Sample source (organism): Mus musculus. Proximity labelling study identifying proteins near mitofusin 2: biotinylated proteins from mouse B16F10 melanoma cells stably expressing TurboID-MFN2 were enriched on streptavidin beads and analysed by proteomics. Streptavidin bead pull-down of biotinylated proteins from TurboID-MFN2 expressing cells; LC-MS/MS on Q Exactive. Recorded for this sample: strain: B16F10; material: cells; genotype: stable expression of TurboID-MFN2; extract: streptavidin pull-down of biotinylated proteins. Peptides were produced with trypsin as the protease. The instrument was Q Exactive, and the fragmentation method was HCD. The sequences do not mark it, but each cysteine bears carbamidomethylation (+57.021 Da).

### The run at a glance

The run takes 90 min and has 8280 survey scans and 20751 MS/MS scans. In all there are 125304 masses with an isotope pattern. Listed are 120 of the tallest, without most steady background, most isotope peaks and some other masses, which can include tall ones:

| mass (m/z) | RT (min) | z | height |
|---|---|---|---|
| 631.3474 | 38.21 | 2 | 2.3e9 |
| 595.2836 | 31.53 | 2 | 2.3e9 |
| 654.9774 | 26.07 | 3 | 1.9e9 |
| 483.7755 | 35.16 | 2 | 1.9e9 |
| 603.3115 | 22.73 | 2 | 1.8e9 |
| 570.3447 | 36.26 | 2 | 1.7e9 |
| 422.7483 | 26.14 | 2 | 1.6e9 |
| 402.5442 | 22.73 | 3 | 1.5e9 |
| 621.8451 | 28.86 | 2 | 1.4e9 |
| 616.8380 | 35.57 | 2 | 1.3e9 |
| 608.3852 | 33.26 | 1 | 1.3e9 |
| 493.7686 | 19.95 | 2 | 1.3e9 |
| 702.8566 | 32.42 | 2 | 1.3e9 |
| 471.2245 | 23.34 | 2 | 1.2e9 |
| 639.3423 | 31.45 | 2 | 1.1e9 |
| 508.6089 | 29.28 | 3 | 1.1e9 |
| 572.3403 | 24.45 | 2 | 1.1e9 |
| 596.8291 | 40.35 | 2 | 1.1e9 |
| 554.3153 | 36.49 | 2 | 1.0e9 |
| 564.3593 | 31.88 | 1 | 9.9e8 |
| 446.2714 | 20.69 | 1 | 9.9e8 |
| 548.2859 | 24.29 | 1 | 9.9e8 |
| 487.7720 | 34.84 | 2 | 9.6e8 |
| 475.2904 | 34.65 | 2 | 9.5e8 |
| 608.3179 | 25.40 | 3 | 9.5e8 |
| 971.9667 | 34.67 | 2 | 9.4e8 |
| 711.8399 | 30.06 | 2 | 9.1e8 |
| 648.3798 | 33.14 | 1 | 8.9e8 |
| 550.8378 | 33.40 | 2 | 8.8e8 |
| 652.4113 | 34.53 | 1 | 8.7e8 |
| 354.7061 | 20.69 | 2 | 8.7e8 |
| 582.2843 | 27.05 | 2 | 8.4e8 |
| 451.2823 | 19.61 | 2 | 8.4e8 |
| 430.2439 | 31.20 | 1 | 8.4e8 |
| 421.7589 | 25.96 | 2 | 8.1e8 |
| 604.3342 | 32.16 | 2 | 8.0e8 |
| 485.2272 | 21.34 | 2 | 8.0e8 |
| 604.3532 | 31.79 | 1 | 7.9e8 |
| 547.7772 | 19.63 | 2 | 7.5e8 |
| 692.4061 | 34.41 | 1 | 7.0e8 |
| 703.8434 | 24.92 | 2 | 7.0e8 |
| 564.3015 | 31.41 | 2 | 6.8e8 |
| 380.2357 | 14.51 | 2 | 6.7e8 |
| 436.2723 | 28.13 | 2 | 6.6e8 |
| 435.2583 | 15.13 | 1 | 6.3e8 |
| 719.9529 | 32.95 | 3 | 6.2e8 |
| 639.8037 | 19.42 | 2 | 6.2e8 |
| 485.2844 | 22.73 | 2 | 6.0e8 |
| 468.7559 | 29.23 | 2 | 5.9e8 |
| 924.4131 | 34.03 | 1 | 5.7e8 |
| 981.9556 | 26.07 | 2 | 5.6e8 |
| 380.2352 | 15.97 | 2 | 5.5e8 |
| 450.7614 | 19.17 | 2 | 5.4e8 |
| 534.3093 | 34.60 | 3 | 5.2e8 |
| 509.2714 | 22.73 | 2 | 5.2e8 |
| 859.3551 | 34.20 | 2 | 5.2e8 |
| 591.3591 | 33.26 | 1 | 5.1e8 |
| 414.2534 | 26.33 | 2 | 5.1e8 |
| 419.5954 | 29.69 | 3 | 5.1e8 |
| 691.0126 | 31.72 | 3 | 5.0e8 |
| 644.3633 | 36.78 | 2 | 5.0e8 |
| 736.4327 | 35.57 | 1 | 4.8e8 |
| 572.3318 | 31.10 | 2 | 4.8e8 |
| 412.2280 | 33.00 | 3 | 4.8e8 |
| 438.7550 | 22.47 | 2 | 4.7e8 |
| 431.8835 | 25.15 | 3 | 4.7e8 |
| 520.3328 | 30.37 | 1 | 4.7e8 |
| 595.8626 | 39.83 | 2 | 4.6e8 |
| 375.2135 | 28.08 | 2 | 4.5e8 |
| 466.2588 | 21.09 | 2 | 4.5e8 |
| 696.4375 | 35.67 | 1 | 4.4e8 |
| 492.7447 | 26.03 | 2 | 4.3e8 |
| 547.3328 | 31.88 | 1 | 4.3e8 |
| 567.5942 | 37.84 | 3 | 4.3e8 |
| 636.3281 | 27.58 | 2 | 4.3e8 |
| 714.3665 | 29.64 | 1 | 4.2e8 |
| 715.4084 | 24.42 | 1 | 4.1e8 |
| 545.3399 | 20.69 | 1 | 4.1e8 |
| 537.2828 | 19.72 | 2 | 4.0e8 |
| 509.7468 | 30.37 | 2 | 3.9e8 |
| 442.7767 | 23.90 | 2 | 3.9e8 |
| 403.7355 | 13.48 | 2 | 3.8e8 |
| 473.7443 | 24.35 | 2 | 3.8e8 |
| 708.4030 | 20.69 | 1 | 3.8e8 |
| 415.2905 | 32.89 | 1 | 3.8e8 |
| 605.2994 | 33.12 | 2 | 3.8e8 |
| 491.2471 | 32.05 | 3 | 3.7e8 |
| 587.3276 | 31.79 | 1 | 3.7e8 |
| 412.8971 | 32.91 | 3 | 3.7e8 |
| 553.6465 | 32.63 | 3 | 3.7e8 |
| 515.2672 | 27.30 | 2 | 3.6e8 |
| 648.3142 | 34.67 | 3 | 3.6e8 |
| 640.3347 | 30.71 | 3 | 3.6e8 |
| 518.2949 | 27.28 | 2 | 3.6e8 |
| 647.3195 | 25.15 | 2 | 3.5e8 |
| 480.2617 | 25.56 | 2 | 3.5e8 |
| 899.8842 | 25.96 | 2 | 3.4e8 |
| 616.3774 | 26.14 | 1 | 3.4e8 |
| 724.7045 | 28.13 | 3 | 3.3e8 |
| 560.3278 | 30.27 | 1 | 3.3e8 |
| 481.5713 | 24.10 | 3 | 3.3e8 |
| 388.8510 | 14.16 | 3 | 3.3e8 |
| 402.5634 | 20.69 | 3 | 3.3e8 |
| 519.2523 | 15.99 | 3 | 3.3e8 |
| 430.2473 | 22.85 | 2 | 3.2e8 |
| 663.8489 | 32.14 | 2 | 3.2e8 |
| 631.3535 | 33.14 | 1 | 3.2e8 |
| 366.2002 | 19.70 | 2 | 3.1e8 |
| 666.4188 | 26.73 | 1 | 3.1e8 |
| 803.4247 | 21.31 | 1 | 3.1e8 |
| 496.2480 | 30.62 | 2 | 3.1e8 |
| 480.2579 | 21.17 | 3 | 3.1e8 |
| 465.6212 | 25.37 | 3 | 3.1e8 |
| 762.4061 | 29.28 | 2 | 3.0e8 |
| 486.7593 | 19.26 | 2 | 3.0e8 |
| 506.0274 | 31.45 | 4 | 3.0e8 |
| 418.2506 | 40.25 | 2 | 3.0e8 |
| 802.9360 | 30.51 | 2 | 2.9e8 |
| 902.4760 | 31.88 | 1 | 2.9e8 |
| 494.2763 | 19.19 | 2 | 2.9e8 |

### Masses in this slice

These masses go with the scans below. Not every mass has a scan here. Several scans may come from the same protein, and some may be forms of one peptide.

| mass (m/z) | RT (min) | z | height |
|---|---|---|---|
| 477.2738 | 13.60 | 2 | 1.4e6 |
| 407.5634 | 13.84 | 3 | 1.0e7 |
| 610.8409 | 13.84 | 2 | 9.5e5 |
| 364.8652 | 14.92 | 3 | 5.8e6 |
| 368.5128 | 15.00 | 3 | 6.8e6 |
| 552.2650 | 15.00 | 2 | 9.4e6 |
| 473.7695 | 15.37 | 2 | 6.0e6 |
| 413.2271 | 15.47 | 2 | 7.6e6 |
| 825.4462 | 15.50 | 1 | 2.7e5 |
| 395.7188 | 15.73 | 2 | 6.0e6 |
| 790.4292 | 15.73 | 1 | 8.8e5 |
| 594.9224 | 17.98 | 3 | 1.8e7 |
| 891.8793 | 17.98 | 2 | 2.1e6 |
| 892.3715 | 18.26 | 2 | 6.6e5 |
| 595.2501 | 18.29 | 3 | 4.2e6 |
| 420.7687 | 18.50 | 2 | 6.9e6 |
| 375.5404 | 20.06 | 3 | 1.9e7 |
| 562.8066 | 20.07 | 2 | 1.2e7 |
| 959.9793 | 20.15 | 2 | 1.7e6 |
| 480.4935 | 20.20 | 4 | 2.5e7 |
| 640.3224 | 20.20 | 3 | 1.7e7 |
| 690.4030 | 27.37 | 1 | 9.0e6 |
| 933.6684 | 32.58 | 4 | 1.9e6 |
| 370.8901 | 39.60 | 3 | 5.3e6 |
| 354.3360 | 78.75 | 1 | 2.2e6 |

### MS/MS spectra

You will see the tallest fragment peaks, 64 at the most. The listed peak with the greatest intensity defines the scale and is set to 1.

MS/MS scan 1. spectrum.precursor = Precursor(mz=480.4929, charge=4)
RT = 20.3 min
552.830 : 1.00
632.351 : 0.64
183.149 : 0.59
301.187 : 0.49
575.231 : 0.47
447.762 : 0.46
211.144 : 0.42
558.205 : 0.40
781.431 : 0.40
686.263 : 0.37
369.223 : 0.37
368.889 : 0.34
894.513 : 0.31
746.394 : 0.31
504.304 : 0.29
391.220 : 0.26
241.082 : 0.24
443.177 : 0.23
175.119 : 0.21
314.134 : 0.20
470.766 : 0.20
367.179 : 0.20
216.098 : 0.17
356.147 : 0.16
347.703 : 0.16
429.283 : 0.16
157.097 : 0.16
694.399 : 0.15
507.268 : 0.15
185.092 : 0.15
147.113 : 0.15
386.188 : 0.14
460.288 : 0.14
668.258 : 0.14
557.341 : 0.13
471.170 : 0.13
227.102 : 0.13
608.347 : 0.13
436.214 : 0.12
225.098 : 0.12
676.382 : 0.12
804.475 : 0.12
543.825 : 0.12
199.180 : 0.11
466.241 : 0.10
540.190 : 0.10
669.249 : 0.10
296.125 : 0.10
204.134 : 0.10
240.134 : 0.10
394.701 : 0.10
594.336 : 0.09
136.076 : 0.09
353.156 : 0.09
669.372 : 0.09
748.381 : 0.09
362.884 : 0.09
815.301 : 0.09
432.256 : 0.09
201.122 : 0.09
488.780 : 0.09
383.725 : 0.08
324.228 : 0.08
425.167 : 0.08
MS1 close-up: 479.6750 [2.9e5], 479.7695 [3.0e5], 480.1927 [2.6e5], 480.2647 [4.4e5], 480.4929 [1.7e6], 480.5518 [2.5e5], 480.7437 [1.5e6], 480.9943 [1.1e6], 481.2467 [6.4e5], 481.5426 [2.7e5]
Call: SPEEDQEPIISHQKPGK, 99%
Annotated peaks: 147.113 y(1), 204.134 y(2), 301.187 y(3), 429.283 y(4), 557.341 y(5), 694.399 y(6), 347.703 y(6)²⁺, 781.431 y(7), 391.220 y(7)²⁺, 894.513 y(8), 447.762 y(8)²⁺, 504.304 y(9)²⁺, 552.830 y(10)²⁺, 368.889 y(10)³⁺, 185.092 b(2), 314.134 b(3), 443.177 b(4), 558.205 b(5), 686.263 b(6), 815.301 b(7), 543.825 y(10)-H2O²⁺, 608.347 y(11)-H2O²⁺, 296.125 b(3)-H2O, 425.167 b(4)-H2O, 540.190 b(5)-H2O, 668.258 b(6)-H2O, 157.097 a(2), 183.149 internal PI-CO, 201.122 internal IS, 211.144 internal PI, 225.098 internal SH, 227.102 internal PE, 324.228 internal PII, 353.156 internal SHQ, 356.147 internal PEE, 466.241 internal ISHQ, 471.170 internal PEED, 676.382 internal PIISHQ, 369.223 y(10)³⁺ 13C

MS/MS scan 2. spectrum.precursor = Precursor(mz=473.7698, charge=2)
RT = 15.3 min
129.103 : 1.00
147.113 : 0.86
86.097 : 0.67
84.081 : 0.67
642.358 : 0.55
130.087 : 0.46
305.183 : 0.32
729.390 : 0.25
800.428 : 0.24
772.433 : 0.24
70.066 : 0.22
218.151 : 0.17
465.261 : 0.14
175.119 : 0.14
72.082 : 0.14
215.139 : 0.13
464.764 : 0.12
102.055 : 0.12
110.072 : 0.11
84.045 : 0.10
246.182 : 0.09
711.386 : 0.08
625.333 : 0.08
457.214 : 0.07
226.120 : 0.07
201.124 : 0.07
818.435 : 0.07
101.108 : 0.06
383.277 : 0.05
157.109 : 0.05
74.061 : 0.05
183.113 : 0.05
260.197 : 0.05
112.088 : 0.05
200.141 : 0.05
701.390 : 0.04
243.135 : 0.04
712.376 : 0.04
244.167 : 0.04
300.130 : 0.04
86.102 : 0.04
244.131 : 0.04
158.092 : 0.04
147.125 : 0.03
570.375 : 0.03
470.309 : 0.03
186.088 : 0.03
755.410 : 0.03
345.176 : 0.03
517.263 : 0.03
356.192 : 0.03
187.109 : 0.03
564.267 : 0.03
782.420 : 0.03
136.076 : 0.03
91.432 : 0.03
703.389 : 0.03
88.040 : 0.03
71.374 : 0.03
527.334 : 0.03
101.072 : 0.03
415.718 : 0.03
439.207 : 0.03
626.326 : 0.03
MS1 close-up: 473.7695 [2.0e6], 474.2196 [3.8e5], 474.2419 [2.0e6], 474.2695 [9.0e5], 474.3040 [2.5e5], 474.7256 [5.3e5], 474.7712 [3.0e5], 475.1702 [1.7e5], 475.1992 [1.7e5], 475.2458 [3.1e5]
Call: RLLSGDSAK, 99%
Annotated peaks: 147.113 y(1), 218.151 y(2), 305.183 y(3), 564.267 y(6), 383.277 b(3), 470.309 b(4), 527.334 b(5), 642.358 b(6), 729.390 b(7), 800.428 b(8), 129.103 y(1)-H2O, 130.087 y(1)-NH3, 200.141 y(2)-H2O, 201.124 y(2)-NH3, 625.333 b(6)-NH3, 711.386 b(7)-H2O, 356.192 b(7)-H2O²⁺, 782.420 b(8)-H2O, 772.433 a(8), 464.764 precursor-H2O²⁺, 465.261 precursor-NH3²⁺, 84.081 immonium K-NH3, 86.097 immonium L/I, 88.040 immonium D, 101.108 immonium K, 112.088 immonium R-NH3

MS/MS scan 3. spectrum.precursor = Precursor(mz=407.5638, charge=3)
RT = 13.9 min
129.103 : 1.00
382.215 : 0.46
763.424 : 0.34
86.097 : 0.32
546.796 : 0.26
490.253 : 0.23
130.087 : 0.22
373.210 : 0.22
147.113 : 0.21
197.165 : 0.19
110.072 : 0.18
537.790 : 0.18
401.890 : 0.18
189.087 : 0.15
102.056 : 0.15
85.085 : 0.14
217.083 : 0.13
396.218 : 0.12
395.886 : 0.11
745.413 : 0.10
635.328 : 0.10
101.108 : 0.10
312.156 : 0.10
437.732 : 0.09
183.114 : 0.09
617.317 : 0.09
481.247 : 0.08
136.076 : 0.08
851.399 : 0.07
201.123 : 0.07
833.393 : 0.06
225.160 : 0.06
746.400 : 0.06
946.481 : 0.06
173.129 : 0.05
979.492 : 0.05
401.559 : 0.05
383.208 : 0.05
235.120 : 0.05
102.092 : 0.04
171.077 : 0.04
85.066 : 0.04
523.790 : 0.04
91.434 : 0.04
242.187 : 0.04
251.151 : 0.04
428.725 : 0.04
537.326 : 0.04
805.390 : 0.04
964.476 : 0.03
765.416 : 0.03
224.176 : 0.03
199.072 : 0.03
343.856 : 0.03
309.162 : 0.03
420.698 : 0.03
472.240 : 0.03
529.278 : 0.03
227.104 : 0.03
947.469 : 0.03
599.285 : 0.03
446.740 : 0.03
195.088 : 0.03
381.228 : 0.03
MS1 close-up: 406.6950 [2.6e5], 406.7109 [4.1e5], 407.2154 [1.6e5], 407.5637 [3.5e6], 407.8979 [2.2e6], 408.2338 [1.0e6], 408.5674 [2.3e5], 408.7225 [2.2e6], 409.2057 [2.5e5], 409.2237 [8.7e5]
Call: KLSEPERPHK, 99%
Annotated peaks: 147.113 y(1), 381.228 y(3), 537.326 y(4), 763.424 y(6), 382.215 y(6)²⁺, 446.740 y(7)²⁺, 979.492 y(8), 490.253 y(8)²⁺, 546.796 y(9)²⁺, 242.187 b(2), 537.790 b(9)²⁺, 129.103 y(1)-H2O, 130.087 y(1)-NH3, 745.413 y(6)-H2O, 746.400 y(6)-NH3, 373.210 y(6)-H2O²⁺, 437.732 y(7)-H2O²⁺, 481.247 y(8)-H2O²⁺, 224.176 b(2)-H2O, 225.160 b(2)-NH3, 529.278 b(9)-NH3²⁺, 101.108 a(1), 401.559 precursor-H2O³⁺, 401.890 precursor-NH3³⁺, 173.129 internal LS-CO, 183.114 internal LS-H2O, 189.087 internal SE-CO, 199.072 internal SE-H2O, 201.123 internal LS, 217.083 internal SE, 227.104 internal EP, 235.120 internal PH, 383.208 internal PER, 617.317 internal PERPH, 86.097 immonium L/I, 102.056 immonium E, 110.072 immonium H

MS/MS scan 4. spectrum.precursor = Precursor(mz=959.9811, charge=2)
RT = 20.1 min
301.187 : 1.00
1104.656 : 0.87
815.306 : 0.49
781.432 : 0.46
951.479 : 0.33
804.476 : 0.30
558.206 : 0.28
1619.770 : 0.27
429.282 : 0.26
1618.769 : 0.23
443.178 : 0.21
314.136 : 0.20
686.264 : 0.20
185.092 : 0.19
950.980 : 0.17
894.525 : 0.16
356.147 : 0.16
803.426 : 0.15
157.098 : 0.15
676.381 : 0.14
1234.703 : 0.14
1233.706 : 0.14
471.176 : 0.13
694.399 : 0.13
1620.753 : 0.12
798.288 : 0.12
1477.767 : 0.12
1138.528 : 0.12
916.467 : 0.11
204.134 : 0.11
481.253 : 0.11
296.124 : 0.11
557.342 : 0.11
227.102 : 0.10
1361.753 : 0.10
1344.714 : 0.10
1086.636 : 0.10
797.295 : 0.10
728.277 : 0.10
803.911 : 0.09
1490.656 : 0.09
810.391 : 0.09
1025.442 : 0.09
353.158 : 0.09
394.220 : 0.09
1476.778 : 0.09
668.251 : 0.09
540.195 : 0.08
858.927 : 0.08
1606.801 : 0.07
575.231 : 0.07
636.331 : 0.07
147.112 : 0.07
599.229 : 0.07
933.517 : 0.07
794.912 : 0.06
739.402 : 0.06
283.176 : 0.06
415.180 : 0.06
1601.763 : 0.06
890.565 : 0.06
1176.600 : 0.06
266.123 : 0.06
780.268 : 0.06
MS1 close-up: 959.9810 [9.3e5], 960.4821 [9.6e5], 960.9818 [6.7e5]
The same neutral mass as scan 1, at another charge and at about the same time. The peaks in common include that scan's y(1), y(2), y(3), y(4), y(5), y(6), y(7) and y(8).
Call: SPEEDQEPIISHQKPGK, 99%
Annotated peaks: 147.112 y(1), 204.134 y(2), 301.187 y(3), 429.282 y(4), 557.342 y(5), 694.399 y(6), 781.432 y(7), 894.525 y(8), 1104.656 y(10), 1233.706 y(11), 1361.753 y(12), 1476.778 y(13), 803.426 y(14)²⁺, 916.467 y(16)²⁺, 185.092 b(2), 314.136 b(3), 443.178 b(4), 558.206 b(5), 686.264 b(6), 815.306 b(7), 1025.442 b(9), 1138.528 b(10), 1618.769 b(14), 283.176 y(3)-H2O, 1086.636 y(10)-H2O, 1344.714 y(12)-NH3, 794.912 y(14)-NH3²⁺, 858.927 y(15)-H2O²⁺, 296.124 b(3)-H2O, 540.195 b(5)-H2O, 668.251 b(6)-H2O, 797.295 b(7)-H2O, 798.288 b(7)-NH3, 1601.763 b(14)-NH3, 157.098 a(2), 415.180 a(4), 950.980 precursor-H2O²⁺, 227.102 internal PE, 266.123 internal HQ, 353.158 internal SHQ, 356.147 internal PEE, 394.220 internal HQK, 471.176 internal PEED, 481.253 internal SHQK, 599.229 internal PEEDQ, 676.381 internal PIISHQ, 728.277 internal PEEDQE, 951.479 precursor-H2O²⁺ 13C, 1234.703 y(11) 13C, 1619.770 b(14) 13C

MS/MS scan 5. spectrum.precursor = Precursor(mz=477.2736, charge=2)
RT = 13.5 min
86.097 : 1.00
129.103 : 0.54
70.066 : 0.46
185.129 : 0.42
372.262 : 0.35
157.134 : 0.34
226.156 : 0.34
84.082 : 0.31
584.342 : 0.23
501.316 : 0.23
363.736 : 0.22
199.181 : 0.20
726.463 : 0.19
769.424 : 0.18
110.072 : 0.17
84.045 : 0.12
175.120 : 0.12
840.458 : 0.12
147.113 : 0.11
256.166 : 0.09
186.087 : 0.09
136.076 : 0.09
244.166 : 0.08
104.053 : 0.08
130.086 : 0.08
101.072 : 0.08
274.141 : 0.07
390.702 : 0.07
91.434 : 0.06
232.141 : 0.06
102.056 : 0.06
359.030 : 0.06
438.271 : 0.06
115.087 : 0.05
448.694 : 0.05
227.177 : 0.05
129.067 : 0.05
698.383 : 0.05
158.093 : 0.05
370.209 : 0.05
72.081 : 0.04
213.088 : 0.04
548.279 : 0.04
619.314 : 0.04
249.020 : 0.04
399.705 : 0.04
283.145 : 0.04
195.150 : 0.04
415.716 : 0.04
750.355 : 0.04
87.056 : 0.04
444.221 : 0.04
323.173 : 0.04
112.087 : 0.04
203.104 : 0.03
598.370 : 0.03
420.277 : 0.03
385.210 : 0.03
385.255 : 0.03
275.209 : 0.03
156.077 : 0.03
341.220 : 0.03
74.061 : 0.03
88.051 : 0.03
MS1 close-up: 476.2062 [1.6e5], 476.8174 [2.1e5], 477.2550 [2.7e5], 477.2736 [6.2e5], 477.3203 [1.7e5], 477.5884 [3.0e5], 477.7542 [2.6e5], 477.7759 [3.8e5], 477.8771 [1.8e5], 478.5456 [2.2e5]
Call: LAANPDPKK, 99%
Annotated peaks: 147.113 y(1), 275.209 y(2), 372.262 y(3), 584.342 y(5), 698.383 y(6), 769.424 y(7), 840.458 y(8), 185.129 b(2), 256.166 b(3), 370.209 b(4), 129.103 y(1)-H2O, 130.086 y(1)-NH3, 157.134 a(2), 158.093 internal AN-CO, 186.087 internal AN, 213.088 internal PD, 226.156 internal PK, 70.066 immonium P, 84.082 immonium K-NH3, 86.097 immonium L/I, 87.056 immonium N

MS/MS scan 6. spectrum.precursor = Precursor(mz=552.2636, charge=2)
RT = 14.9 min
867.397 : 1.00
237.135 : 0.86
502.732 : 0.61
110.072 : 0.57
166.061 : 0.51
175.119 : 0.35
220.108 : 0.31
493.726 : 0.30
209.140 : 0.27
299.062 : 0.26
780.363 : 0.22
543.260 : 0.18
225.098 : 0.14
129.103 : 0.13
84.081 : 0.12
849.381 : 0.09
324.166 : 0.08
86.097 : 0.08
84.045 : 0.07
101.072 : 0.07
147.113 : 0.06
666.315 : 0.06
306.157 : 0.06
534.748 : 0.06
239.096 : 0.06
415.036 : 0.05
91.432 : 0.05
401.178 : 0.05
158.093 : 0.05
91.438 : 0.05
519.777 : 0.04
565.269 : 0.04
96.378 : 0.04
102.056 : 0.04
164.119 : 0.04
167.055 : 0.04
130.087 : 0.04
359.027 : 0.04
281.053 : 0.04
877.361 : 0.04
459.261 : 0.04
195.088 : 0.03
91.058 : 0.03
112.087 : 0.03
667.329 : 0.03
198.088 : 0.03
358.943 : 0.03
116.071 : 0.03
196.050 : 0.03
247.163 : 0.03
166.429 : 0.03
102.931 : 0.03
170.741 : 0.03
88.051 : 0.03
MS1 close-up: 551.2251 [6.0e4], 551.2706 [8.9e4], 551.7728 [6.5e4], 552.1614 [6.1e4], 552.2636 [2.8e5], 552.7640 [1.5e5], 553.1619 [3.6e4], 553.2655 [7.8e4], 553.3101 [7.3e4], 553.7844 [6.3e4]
Call: VHSNTFQDR, 99%
Annotated peaks: 175.119 y(1), 565.269 y(4), 666.315 y(5), 780.363 y(6), 867.397 y(7), 502.732 y(8)²⁺, 237.135 b(2), 324.166 b(3), 158.093 y(1)-NH3, 401.178 y(3)-NH3, 849.381 y(7)-H2O, 493.726 y(8)-H2O²⁺, 306.157 b(3)-H2O, 209.140 a(2), 543.260 precursor-H2O²⁺, 225.098 internal HS, 84.045 immonium Q-NH3, 101.072 immonium Q, 110.072 immonium H, 112.087 immonium R-NH3

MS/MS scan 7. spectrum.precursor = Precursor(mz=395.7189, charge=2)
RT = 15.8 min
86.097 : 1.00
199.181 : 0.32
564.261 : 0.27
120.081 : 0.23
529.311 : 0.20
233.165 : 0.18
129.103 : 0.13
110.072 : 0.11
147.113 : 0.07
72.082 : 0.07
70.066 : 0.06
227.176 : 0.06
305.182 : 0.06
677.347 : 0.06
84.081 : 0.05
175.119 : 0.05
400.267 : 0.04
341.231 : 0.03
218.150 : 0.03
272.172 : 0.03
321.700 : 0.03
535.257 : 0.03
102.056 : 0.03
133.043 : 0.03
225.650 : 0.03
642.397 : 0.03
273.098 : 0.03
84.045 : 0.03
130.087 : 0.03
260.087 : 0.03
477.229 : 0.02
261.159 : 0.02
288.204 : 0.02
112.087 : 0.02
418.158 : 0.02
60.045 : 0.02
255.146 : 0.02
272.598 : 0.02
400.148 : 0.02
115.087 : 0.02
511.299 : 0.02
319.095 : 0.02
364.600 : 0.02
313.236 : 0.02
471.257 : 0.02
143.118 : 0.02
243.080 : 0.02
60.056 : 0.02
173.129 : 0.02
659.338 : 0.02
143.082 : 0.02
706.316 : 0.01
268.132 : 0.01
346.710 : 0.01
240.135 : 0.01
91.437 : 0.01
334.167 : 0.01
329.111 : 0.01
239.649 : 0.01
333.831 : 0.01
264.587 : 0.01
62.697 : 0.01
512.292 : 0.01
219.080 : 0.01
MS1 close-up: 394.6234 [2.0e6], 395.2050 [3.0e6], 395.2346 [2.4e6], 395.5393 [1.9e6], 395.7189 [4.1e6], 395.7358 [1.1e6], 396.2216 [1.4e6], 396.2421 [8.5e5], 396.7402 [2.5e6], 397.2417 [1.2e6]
Compared with scan 2, the neutral mass is about 156.10 Da lighter. Shared peaks include that scan's y(1), y(2), y(3) and y(6). Shifted by that mass: scan 2's b(3) to 227.176 (b(2) here).
Call: LLSGDSAK, 99%
Annotated peaks: 147.113 y(1), 218.150 y(2), 305.182 y(3), 477.229 y(5), 564.261 y(6), 677.347 y(7), 227.176 b(2), 129.103 y(1)-H2O, 130.087 y(1)-NH3, 659.338 y(7)-H2O, 199.181 a(2), 260.087 internal SGD, 60.045 immonium S, 84.081 immonium K-NH3, 86.097 immonium L/I

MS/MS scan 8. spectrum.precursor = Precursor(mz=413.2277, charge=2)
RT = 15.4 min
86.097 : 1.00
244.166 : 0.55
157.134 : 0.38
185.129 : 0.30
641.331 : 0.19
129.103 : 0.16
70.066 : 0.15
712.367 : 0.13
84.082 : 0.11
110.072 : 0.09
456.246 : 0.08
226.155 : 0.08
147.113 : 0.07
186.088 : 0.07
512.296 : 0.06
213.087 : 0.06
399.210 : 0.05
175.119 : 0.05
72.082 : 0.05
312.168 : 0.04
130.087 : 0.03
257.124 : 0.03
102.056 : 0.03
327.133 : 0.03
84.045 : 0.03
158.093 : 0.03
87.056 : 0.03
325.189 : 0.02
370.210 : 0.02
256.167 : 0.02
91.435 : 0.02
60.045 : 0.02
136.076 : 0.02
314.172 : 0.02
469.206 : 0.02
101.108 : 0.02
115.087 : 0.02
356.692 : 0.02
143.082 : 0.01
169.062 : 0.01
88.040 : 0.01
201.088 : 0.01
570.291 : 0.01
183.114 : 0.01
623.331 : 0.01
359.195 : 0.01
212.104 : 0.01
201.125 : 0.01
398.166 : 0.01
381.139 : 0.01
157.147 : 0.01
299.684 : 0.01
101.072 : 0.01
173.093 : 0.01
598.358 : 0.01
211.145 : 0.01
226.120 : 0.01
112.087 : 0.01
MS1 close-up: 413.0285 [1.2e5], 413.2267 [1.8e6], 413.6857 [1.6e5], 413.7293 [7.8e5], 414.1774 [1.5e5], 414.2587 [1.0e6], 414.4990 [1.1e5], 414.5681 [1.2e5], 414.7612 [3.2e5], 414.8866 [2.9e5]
Against scan 5, this peptide measures about 128.09 Da lighter. Shared peaks include scan 5's b(2), b(3), b(4) and y(1). Moved by the same mass: scan 5's y(3) to 244.166 (y(2) here), y(5) to 456.246 (y(4) here), y(6) to 570.291 (y(5) here), y(7) to 641.331 (y(6) here), y(8) to 712.367 (y(7) here).
Call: LAANPDPK, 99%
Annotated peaks: 147.113 y(1), 244.166 y(2), 359.195 y(3), 456.246 y(4), 570.291 y(5), 641.331 y(6), 712.367 y(7), 356.692 y(7)²⁺, 185.129 b(2), 256.167 b(3), 370.210 b(4), 129.103 y(1)-H2O, 130.087 y(1)-NH3, 226.155 y(2)-H2O, 157.134 a(2), 115.087 internal AA-CO, 143.082 internal AA, 158.093 internal AN-CO, 186.088 internal AN, 212.104 internal NP, 213.087 internal PD, 257.124 internal AAN, 327.133 internal NPD, 398.166 internal ANPD, 70.066 immonium P, 84.082 immonium K-NH3, 86.097 immonium L/I, 87.056 immonium N, 88.040 immonium D, 101.108 immonium K

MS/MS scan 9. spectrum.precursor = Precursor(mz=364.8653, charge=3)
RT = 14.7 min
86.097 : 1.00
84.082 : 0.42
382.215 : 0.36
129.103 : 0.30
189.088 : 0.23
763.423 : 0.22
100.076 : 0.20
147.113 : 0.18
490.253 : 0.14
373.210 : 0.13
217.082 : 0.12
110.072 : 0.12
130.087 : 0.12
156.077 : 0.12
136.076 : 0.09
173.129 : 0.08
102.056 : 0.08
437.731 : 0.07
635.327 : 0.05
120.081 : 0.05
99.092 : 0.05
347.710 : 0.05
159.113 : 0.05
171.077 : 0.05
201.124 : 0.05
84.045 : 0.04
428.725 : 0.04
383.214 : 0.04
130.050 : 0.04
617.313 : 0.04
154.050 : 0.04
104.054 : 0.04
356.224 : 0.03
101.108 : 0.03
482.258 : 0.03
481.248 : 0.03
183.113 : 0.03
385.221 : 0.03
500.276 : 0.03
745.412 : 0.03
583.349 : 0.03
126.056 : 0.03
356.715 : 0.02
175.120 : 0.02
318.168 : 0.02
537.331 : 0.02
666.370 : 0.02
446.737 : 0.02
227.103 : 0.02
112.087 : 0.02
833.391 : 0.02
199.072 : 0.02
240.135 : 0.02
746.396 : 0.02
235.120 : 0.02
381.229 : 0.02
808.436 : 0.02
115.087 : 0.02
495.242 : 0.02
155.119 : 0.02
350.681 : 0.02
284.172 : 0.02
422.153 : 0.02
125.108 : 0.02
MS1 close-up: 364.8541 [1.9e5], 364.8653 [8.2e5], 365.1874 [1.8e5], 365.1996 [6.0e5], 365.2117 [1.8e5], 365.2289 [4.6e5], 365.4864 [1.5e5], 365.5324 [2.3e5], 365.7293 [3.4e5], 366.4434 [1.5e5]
Against scan 3, the neutral mass is about 128.10 Da lighter. The peaks in common include that scan's y(1), y(3), y(4), y(6), y(6)²⁺, y(7)²⁺ and y(8)²⁺.
Call: LSEPERPHK, 99%
Annotated peaks: 147.113 y(1), 284.172 y(2), 381.229 y(3), 537.331 y(4), 666.370 y(5), 763.423 y(6), 382.215 y(6)²⁺, 446.737 y(7)²⁺, 490.253 y(8)²⁺, 201.124 b(2), 129.103 y(1)-H2O, 130.087 y(1)-NH3, 745.412 y(6)-H2O, 746.396 y(6)-NH3, 373.210 y(6)-H2O²⁺, 437.731 y(7)-H2O²⁺, 481.248 y(8)-H2O²⁺, 183.113 b(2)-H2O, 173.129 a(2), 189.088 internal SE-CO, 199.072 internal SE-H2O, 217.082 internal SE, 227.103 internal EP, 235.120 internal PH, 617.313 internal PERPH, 84.045 immonium E-H2O, 84.082 immonium K-NH3, 86.097 immonium L/I, 101.108 immonium K, 102.056 immonium E, 110.072 immonium H, 112.087 immonium R-NH3

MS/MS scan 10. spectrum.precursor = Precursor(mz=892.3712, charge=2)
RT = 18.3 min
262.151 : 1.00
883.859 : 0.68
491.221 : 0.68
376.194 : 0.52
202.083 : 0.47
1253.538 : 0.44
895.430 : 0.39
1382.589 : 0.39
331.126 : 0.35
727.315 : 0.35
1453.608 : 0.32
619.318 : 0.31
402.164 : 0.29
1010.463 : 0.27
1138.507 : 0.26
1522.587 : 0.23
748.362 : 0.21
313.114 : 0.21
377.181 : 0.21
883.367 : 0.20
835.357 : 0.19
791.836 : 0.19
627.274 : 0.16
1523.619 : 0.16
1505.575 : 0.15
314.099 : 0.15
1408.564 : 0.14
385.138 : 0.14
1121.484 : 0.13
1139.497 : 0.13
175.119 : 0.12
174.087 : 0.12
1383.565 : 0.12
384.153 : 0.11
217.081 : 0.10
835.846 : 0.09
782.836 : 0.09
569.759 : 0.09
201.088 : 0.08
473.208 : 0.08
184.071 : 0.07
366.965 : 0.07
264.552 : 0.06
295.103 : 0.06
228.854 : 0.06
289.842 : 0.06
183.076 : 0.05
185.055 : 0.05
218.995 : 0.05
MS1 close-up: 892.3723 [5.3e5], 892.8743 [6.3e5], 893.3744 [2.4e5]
Call: NSEAEDQDFEKNN[Deamidated]SR, 90% or NSEAEDQDFEKN[Deamidated]NSR, 10%
The fragments leave the site open.
Annotated peaks (best match): 175.119 y(1), 262.151 y(2), 377.181 y(3), 491.221 y(4), 619.318 y(5), 748.362 y(6), 895.430 y(7), 1010.463 y(8), 1138.507 y(9), 569.759 y(9)²⁺, 1253.538 y(10), 627.274 y(10)²⁺, 1382.589 y(11), 1453.608 y(12), 727.315 y(12)²⁺, 791.836 y(13)²⁺, 835.357 y(14)²⁺, 202.083 b(2), 331.126 b(3), 402.164 b(4), 1522.587 b(13), 473.208 y(4)-H2O, 1121.484 y(9)-NH3, 782.836 y(13)-H2O²⁺, 184.071 b(2)-H2O, 185.055 b(2)-NH3, 313.114 b(3)-H2O, 314.099 b(3)-NH3, 384.153 b(4)-H2O, 385.138 b(4)-NH3, 1505.575 b(13)-NH3, 174.087 a(2), 883.367 precursor-H2O²⁺, 883.859 precursor-NH3²⁺, 183.076 internal EA-H2O, 201.088 internal EA, 217.081 internal SE

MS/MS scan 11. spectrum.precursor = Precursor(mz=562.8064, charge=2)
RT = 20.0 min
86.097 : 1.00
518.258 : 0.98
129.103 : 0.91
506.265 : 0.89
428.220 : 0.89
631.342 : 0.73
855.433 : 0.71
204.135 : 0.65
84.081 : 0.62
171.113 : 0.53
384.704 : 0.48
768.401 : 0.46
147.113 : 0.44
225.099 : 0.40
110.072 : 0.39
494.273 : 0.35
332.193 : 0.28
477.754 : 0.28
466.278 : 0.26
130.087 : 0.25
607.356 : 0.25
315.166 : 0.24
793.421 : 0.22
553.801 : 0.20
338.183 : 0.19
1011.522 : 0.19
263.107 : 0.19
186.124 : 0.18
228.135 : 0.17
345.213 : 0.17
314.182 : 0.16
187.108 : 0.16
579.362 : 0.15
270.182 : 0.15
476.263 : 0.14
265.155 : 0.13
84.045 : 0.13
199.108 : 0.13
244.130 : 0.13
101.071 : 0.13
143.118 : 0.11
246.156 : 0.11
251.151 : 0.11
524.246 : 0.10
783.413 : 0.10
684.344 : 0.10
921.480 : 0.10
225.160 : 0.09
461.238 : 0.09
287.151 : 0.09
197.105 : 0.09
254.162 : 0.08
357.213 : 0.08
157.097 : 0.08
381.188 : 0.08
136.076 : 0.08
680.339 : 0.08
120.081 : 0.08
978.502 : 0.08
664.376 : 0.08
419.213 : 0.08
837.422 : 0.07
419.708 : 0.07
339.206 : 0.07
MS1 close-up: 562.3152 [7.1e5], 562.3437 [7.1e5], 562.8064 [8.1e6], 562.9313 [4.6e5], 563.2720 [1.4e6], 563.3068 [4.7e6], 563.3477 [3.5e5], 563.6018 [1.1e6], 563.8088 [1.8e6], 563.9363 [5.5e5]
Call: LGVSHLGEQGK, 99%
Annotated peaks: 147.113 y(1), 204.135 y(2), 332.193 y(3), 461.238 y(4), 518.258 y(5), 631.342 y(6), 768.401 y(7), 384.704 y(7)²⁺, 855.433 y(8), 428.220 y(8)²⁺, 477.754 y(9)²⁺, 1011.522 y(10), 506.265 y(10)²⁺, 171.113 b(2), 270.182 b(3), 357.213 b(4), 494.273 b(5), 607.356 b(6), 664.376 b(7), 793.421 b(8), 921.480 b(9), 978.502 b(10), 129.103 y(1)-H2O, 130.087 y(1)-NH3, 186.124 y(2)-H2O, 187.108 y(2)-NH3, 314.182 y(3)-H2O, 315.166 y(3)-NH3, 837.422 y(8)-H2O, 419.213 y(8)-H2O²⁺, 419.708 y(8)-NH3²⁺, 339.206 b(4)-H2O, 476.263 b(5)-H2O, 143.118 a(2), 466.278 a(5), 579.362 a(6), 553.801 precursor-H2O²⁺, 157.097 internal GV, 197.105 internal SH-CO, 225.099 internal SH, 244.130 internal GVS, 251.151 internal HL, 338.183 internal SHL, 381.188 internal GVSH, 84.045 immonium E-H2O, 84.081 immonium K-NH3, 86.097 immonium L/I, 101.071 immonium Q, 110.072 immonium H

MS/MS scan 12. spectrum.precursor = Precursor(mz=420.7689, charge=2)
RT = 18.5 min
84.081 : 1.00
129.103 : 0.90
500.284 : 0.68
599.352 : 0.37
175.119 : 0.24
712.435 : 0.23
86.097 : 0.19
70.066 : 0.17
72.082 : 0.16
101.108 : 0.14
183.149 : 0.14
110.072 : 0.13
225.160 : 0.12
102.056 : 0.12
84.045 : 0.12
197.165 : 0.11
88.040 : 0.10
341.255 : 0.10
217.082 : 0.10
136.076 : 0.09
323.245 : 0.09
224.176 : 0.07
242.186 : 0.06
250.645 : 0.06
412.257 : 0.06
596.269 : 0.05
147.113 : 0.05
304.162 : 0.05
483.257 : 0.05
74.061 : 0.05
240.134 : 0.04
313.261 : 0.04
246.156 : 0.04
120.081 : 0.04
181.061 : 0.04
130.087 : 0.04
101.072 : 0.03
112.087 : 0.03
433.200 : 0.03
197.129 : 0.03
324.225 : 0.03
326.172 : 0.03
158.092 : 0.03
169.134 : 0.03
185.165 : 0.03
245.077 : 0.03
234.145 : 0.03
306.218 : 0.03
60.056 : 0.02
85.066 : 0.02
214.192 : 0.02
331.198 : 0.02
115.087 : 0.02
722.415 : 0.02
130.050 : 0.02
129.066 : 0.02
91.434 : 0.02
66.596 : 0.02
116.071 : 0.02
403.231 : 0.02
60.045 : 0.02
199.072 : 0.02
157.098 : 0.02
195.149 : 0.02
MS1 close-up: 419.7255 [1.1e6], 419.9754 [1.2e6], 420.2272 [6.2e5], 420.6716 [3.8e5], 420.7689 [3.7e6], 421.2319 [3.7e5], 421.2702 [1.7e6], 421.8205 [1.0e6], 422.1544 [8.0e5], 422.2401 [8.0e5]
Call: KLVPVER, 99%
Annotated peaks: 175.119 y(1), 304.162 y(2), 403.231 y(3), 500.284 y(4), 250.645 y(4)²⁺, 599.352 y(5), 712.435 y(6), 242.186 b(2), 341.255 b(3), 158.092 y(1)-NH3, 483.257 y(4)-NH3, 224.176 b(2)-H2O, 225.160 b(2)-NH3, 323.245 b(3)-H2O, 324.225 b(3)-NH3, 101.108 a(1), 214.192 a(2), 313.261 a(3), 412.257 precursor-NH3²⁺, 169.134 internal VP-CO, 197.129 internal VP, 326.172 internal PVE, 70.066 immonium P, 72.082 immonium V, 84.045 immonium E-H2O, 84.081 immonium K-NH3, 86.097 immonium L/I, 102.056 immonium E, 112.087 immonium R-NH3

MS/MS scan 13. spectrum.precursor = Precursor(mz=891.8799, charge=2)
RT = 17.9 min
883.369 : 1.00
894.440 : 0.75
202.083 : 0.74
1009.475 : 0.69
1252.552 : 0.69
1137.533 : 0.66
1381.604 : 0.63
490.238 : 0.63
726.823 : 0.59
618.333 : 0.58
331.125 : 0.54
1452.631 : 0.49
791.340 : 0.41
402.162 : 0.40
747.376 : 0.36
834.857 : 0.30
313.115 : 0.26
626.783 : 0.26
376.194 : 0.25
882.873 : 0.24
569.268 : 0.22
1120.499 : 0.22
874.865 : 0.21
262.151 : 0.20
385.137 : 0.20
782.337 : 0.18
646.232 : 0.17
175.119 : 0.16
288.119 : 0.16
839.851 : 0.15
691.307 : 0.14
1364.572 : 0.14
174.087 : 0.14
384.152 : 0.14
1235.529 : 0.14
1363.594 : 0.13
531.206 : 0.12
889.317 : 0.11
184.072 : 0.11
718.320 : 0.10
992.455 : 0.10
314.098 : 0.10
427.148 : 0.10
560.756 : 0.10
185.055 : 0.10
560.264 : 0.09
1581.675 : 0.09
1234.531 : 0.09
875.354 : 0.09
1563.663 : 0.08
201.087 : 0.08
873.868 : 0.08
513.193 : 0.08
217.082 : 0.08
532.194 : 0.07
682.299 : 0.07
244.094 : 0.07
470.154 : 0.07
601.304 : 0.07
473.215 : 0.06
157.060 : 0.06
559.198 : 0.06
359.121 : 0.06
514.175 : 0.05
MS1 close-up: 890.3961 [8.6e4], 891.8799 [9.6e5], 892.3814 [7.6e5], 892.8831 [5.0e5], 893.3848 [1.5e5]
Against scan 10, this peptide measures about 0.98 Da lighter. Shared peaks include that scan's b(2), b(3), b(4), y(1) and y(2). Shifted by that mass: scan 10's y(3) to 376.194, y(4) to 490.238, y(5) to 618.333, y(6) to 747.376, y(7) to 894.440.
Call: NSEAEDQDFEKNNSR, 99%
Annotated peaks: 175.119 y(1), 262.151 y(2), 376.194 y(3), 490.238 y(4), 618.333 y(5), 747.376 y(6), 894.440 y(7), 1009.475 y(8), 1137.533 y(9), 569.268 y(9)²⁺, 1252.552 y(10), 626.783 y(10)²⁺, 1381.604 y(11), 691.307 y(11)²⁺, 1452.631 y(12), 726.823 y(12)²⁺, 1581.675 y(13), 791.340 y(13)²⁺, 834.857 y(14)²⁺, 202.083 b(2), 331.125 b(3), 402.162 b(4), 531.206 b(5), 646.232 b(6), 889.317 b(8), 473.215 y(4)-NH3, 601.304 y(5)-NH3, 992.455 y(8)-NH3, 1120.499 y(9)-NH3, 560.264 y(9)-H2O²⁺, 560.756 y(9)-NH3²⁺, 1234.531 y(10)-H2O, 1235.529 y(10)-NH3, 1363.594 y(11)-H2O, 1364.572 y(11)-NH3, 682.299 y(11)-H2O²⁺, 1563.663 y(13)-H2O, 782.337 y(13)-H2O²⁺, 184.072 b(2)-H2O, 185.055 b(2)-NH3, 313.115 b(3)-H2O, 314.098 b(3)-NH3, 384.152 b(4)-H2O, 385.137 b(4)-NH3, 513.193 b(5)-H2O, 514.175 b(5)-NH3, 174.087 a(2), 882.873 precursor-H2O²⁺, 883.369 precursor-NH3²⁺, 201.087 internal EA, 217.082 internal SE, 244.094 internal DQ, 288.119 internal SEA, 359.121 internal DQD

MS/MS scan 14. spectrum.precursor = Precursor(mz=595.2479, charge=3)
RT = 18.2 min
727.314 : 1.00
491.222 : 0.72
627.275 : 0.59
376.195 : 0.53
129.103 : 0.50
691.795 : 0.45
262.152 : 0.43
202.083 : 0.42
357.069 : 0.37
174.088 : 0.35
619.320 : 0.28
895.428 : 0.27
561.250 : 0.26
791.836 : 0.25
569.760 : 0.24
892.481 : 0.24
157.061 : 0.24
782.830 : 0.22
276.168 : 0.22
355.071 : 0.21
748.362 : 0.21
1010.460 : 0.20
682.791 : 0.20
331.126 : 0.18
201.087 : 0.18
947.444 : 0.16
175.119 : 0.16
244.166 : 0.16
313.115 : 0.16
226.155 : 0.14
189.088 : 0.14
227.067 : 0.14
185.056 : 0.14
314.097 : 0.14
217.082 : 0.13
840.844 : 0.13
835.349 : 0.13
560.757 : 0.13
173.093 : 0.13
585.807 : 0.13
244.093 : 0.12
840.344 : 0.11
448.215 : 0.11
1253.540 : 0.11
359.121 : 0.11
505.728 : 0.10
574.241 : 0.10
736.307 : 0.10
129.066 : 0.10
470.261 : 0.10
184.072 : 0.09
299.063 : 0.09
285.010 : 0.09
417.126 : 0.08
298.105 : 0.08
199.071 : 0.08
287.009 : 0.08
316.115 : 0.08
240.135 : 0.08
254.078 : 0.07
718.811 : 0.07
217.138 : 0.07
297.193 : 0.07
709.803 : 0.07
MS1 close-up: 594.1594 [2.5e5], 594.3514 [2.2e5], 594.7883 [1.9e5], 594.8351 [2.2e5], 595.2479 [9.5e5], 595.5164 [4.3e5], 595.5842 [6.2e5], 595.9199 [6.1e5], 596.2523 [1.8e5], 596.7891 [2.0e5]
The same neutral mass as scan 10, at another charge and at about the same time. A modification may sit on another residue here, which would move the fragments between the two sites. Shared peaks include scan 10's y(7), y(8), y(9)²⁺, y(10), y(10)²⁺, y(12)²⁺, y(13)²⁺ and y(14)²⁺.
Call: NSEAEDQDFEKN[Deamidated]NSR, 75% or NSEAEDQDFEKNN[Deamidated]SR, 25%
The fragments leave the site open.
Annotated peaks (best match): 175.119 y(1), 262.152 y(2), 376.195 y(3), 491.222 y(4), 619.320 y(5), 748.362 y(6), 895.428 y(7), 448.215 y(7)²⁺, 1010.460 y(8), 505.728 y(8)²⁺, 569.760 y(9)²⁺, 1253.540 y(10), 627.275 y(10)²⁺, 691.795 y(11)²⁺, 727.314 y(12)²⁺, 791.836 y(13)²⁺, 835.349 y(14)²⁺, 202.083 b(2), 331.126 b(3), 560.757 y(9)-H2O²⁺, 561.250 y(9)-NH3²⁺, 682.791 y(11)-H2O²⁺, 782.830 y(13)-H2O²⁺, 184.072 b(2)-H2O, 185.056 b(2)-NH3, 313.115 b(3)-H2O, 314.097 b(3)-NH3, 174.088 a(2), 173.093 internal EA-CO, 189.088 internal SE-CO, 199.071 internal SE-H2O, 201.087 internal EA, 217.082 internal SE, 244.093 internal DQ, 298.105 internal AED-H2O, 316.115 internal AED, 359.121 internal DQD

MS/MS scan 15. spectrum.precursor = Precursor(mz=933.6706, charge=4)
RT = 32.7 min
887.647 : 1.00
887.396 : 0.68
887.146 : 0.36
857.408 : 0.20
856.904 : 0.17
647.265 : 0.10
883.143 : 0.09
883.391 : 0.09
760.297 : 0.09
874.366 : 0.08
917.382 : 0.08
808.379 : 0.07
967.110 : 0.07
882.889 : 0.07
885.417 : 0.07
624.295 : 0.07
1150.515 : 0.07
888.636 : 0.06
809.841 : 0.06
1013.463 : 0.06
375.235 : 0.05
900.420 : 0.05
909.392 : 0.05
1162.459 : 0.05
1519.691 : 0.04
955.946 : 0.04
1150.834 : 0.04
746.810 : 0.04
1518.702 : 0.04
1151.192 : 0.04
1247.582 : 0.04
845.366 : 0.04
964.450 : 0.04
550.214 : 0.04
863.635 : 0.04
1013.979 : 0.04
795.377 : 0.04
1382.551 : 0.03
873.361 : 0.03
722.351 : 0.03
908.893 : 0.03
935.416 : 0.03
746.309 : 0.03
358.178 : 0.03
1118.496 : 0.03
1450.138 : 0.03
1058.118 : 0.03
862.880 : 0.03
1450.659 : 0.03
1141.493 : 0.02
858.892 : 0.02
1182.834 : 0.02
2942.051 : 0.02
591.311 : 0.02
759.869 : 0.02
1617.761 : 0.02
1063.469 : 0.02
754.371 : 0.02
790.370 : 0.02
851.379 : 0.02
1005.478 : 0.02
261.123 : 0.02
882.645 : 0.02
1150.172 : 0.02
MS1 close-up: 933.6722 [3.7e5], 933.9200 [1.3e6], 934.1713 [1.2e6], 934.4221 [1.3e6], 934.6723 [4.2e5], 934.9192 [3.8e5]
Call: VSPPYSSDPESSDYGHVQSPPPSSPHQMYTDLSR, 99%
Annotated peaks: 375.235 y(3), 591.311 y(5), 754.371 y(6), 885.417 y(7), 1013.463 y(8), 1150.515 y(9), 1247.582 y(10), 624.295 y(10)²⁺, 1518.702 y(13), 808.379 y(14)²⁺, 856.904 y(15)²⁺, 900.420 y(16)²⁺, 964.450 y(17)²⁺, 1013.979 y(18)²⁺, 795.377 y(21)³⁺, 1450.138 y(26)²⁺, 967.110 y(26)³⁺, 1063.469 y(29)³⁺, 1150.172 y(31)³⁺, 862.880 y(31)⁴⁺, 887.146 y(32)⁴⁺, 955.946 y(17)-NH3²⁺, 1005.478 y(18)-NH3²⁺, 358.178 internal PPY, 550.214 internal PYSSD, 647.265 internal PPYSSD, 857.408 y(15)²⁺ 13C, 887.396 y(32)⁴⁺ 13C, 887.647 y(32)⁴⁺ 13C2

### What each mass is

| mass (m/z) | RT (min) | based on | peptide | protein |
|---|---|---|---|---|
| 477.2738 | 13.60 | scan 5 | LAANPDPKK | Eloa |
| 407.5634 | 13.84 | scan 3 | KLSEPERPHK | Eloa |
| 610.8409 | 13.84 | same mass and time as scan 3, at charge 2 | KLSEPERPHK | Eloa |
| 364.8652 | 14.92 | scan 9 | LSEPERPHK | Eloa |
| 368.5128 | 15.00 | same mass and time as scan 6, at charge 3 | VHSNTFQDR | Eloa |
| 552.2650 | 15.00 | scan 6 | VHSNTFQDR | Eloa |
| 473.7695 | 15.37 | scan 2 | RLLSGDSAK | Eloa |
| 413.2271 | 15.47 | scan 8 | LAANPDPK | Eloa |
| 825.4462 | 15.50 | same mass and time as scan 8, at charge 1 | LAANPDPK | Eloa |
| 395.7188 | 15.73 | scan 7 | LLSGDSAK | Eloa |
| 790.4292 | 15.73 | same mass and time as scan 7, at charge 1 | LLSGDSAK | Eloa |
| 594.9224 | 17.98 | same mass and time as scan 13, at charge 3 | NSEAEDQDFEKNNSR | Eloa |
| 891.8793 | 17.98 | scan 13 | NSEAEDQDFEKNNSR | Eloa |
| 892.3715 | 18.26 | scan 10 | NSEAEDQDFEKNN[Deamidated]SR (site uncertain) | Eloa |
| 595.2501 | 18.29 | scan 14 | NSEAEDQDFEKN[Deamidated]NSR (site uncertain) | Eloa |
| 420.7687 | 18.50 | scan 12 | KLVPVER | Eloa |
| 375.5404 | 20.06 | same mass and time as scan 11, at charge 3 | LGVSHLGEQGK | Eloa |
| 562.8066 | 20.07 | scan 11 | LGVSHLGEQGK | Eloa |
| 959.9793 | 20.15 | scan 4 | SPEEDQEPIISHQKPGK | Eloa |
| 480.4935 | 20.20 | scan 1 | SPEEDQEPIISHQKPGK | Eloa |
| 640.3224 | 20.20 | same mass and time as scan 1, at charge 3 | SPEEDQEPIISHQKPGK | Eloa |
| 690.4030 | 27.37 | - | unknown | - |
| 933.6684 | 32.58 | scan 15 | VSPPYSSDPESSDYGHVQSPPPSSPHQMYTDLSR | Eloa |
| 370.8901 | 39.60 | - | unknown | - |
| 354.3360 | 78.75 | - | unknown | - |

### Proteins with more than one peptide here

- Scans 1, 2, 3, 4, 5, 6, 7, 8, 9, 10, 11, 12, 13, 14 and 15: 12 peptides of Elongin-A (Eloa, Q8CB77). These scans cover residues 17-25, 74-95, 135-144, 161-231 and 277-285 of its 773 residues.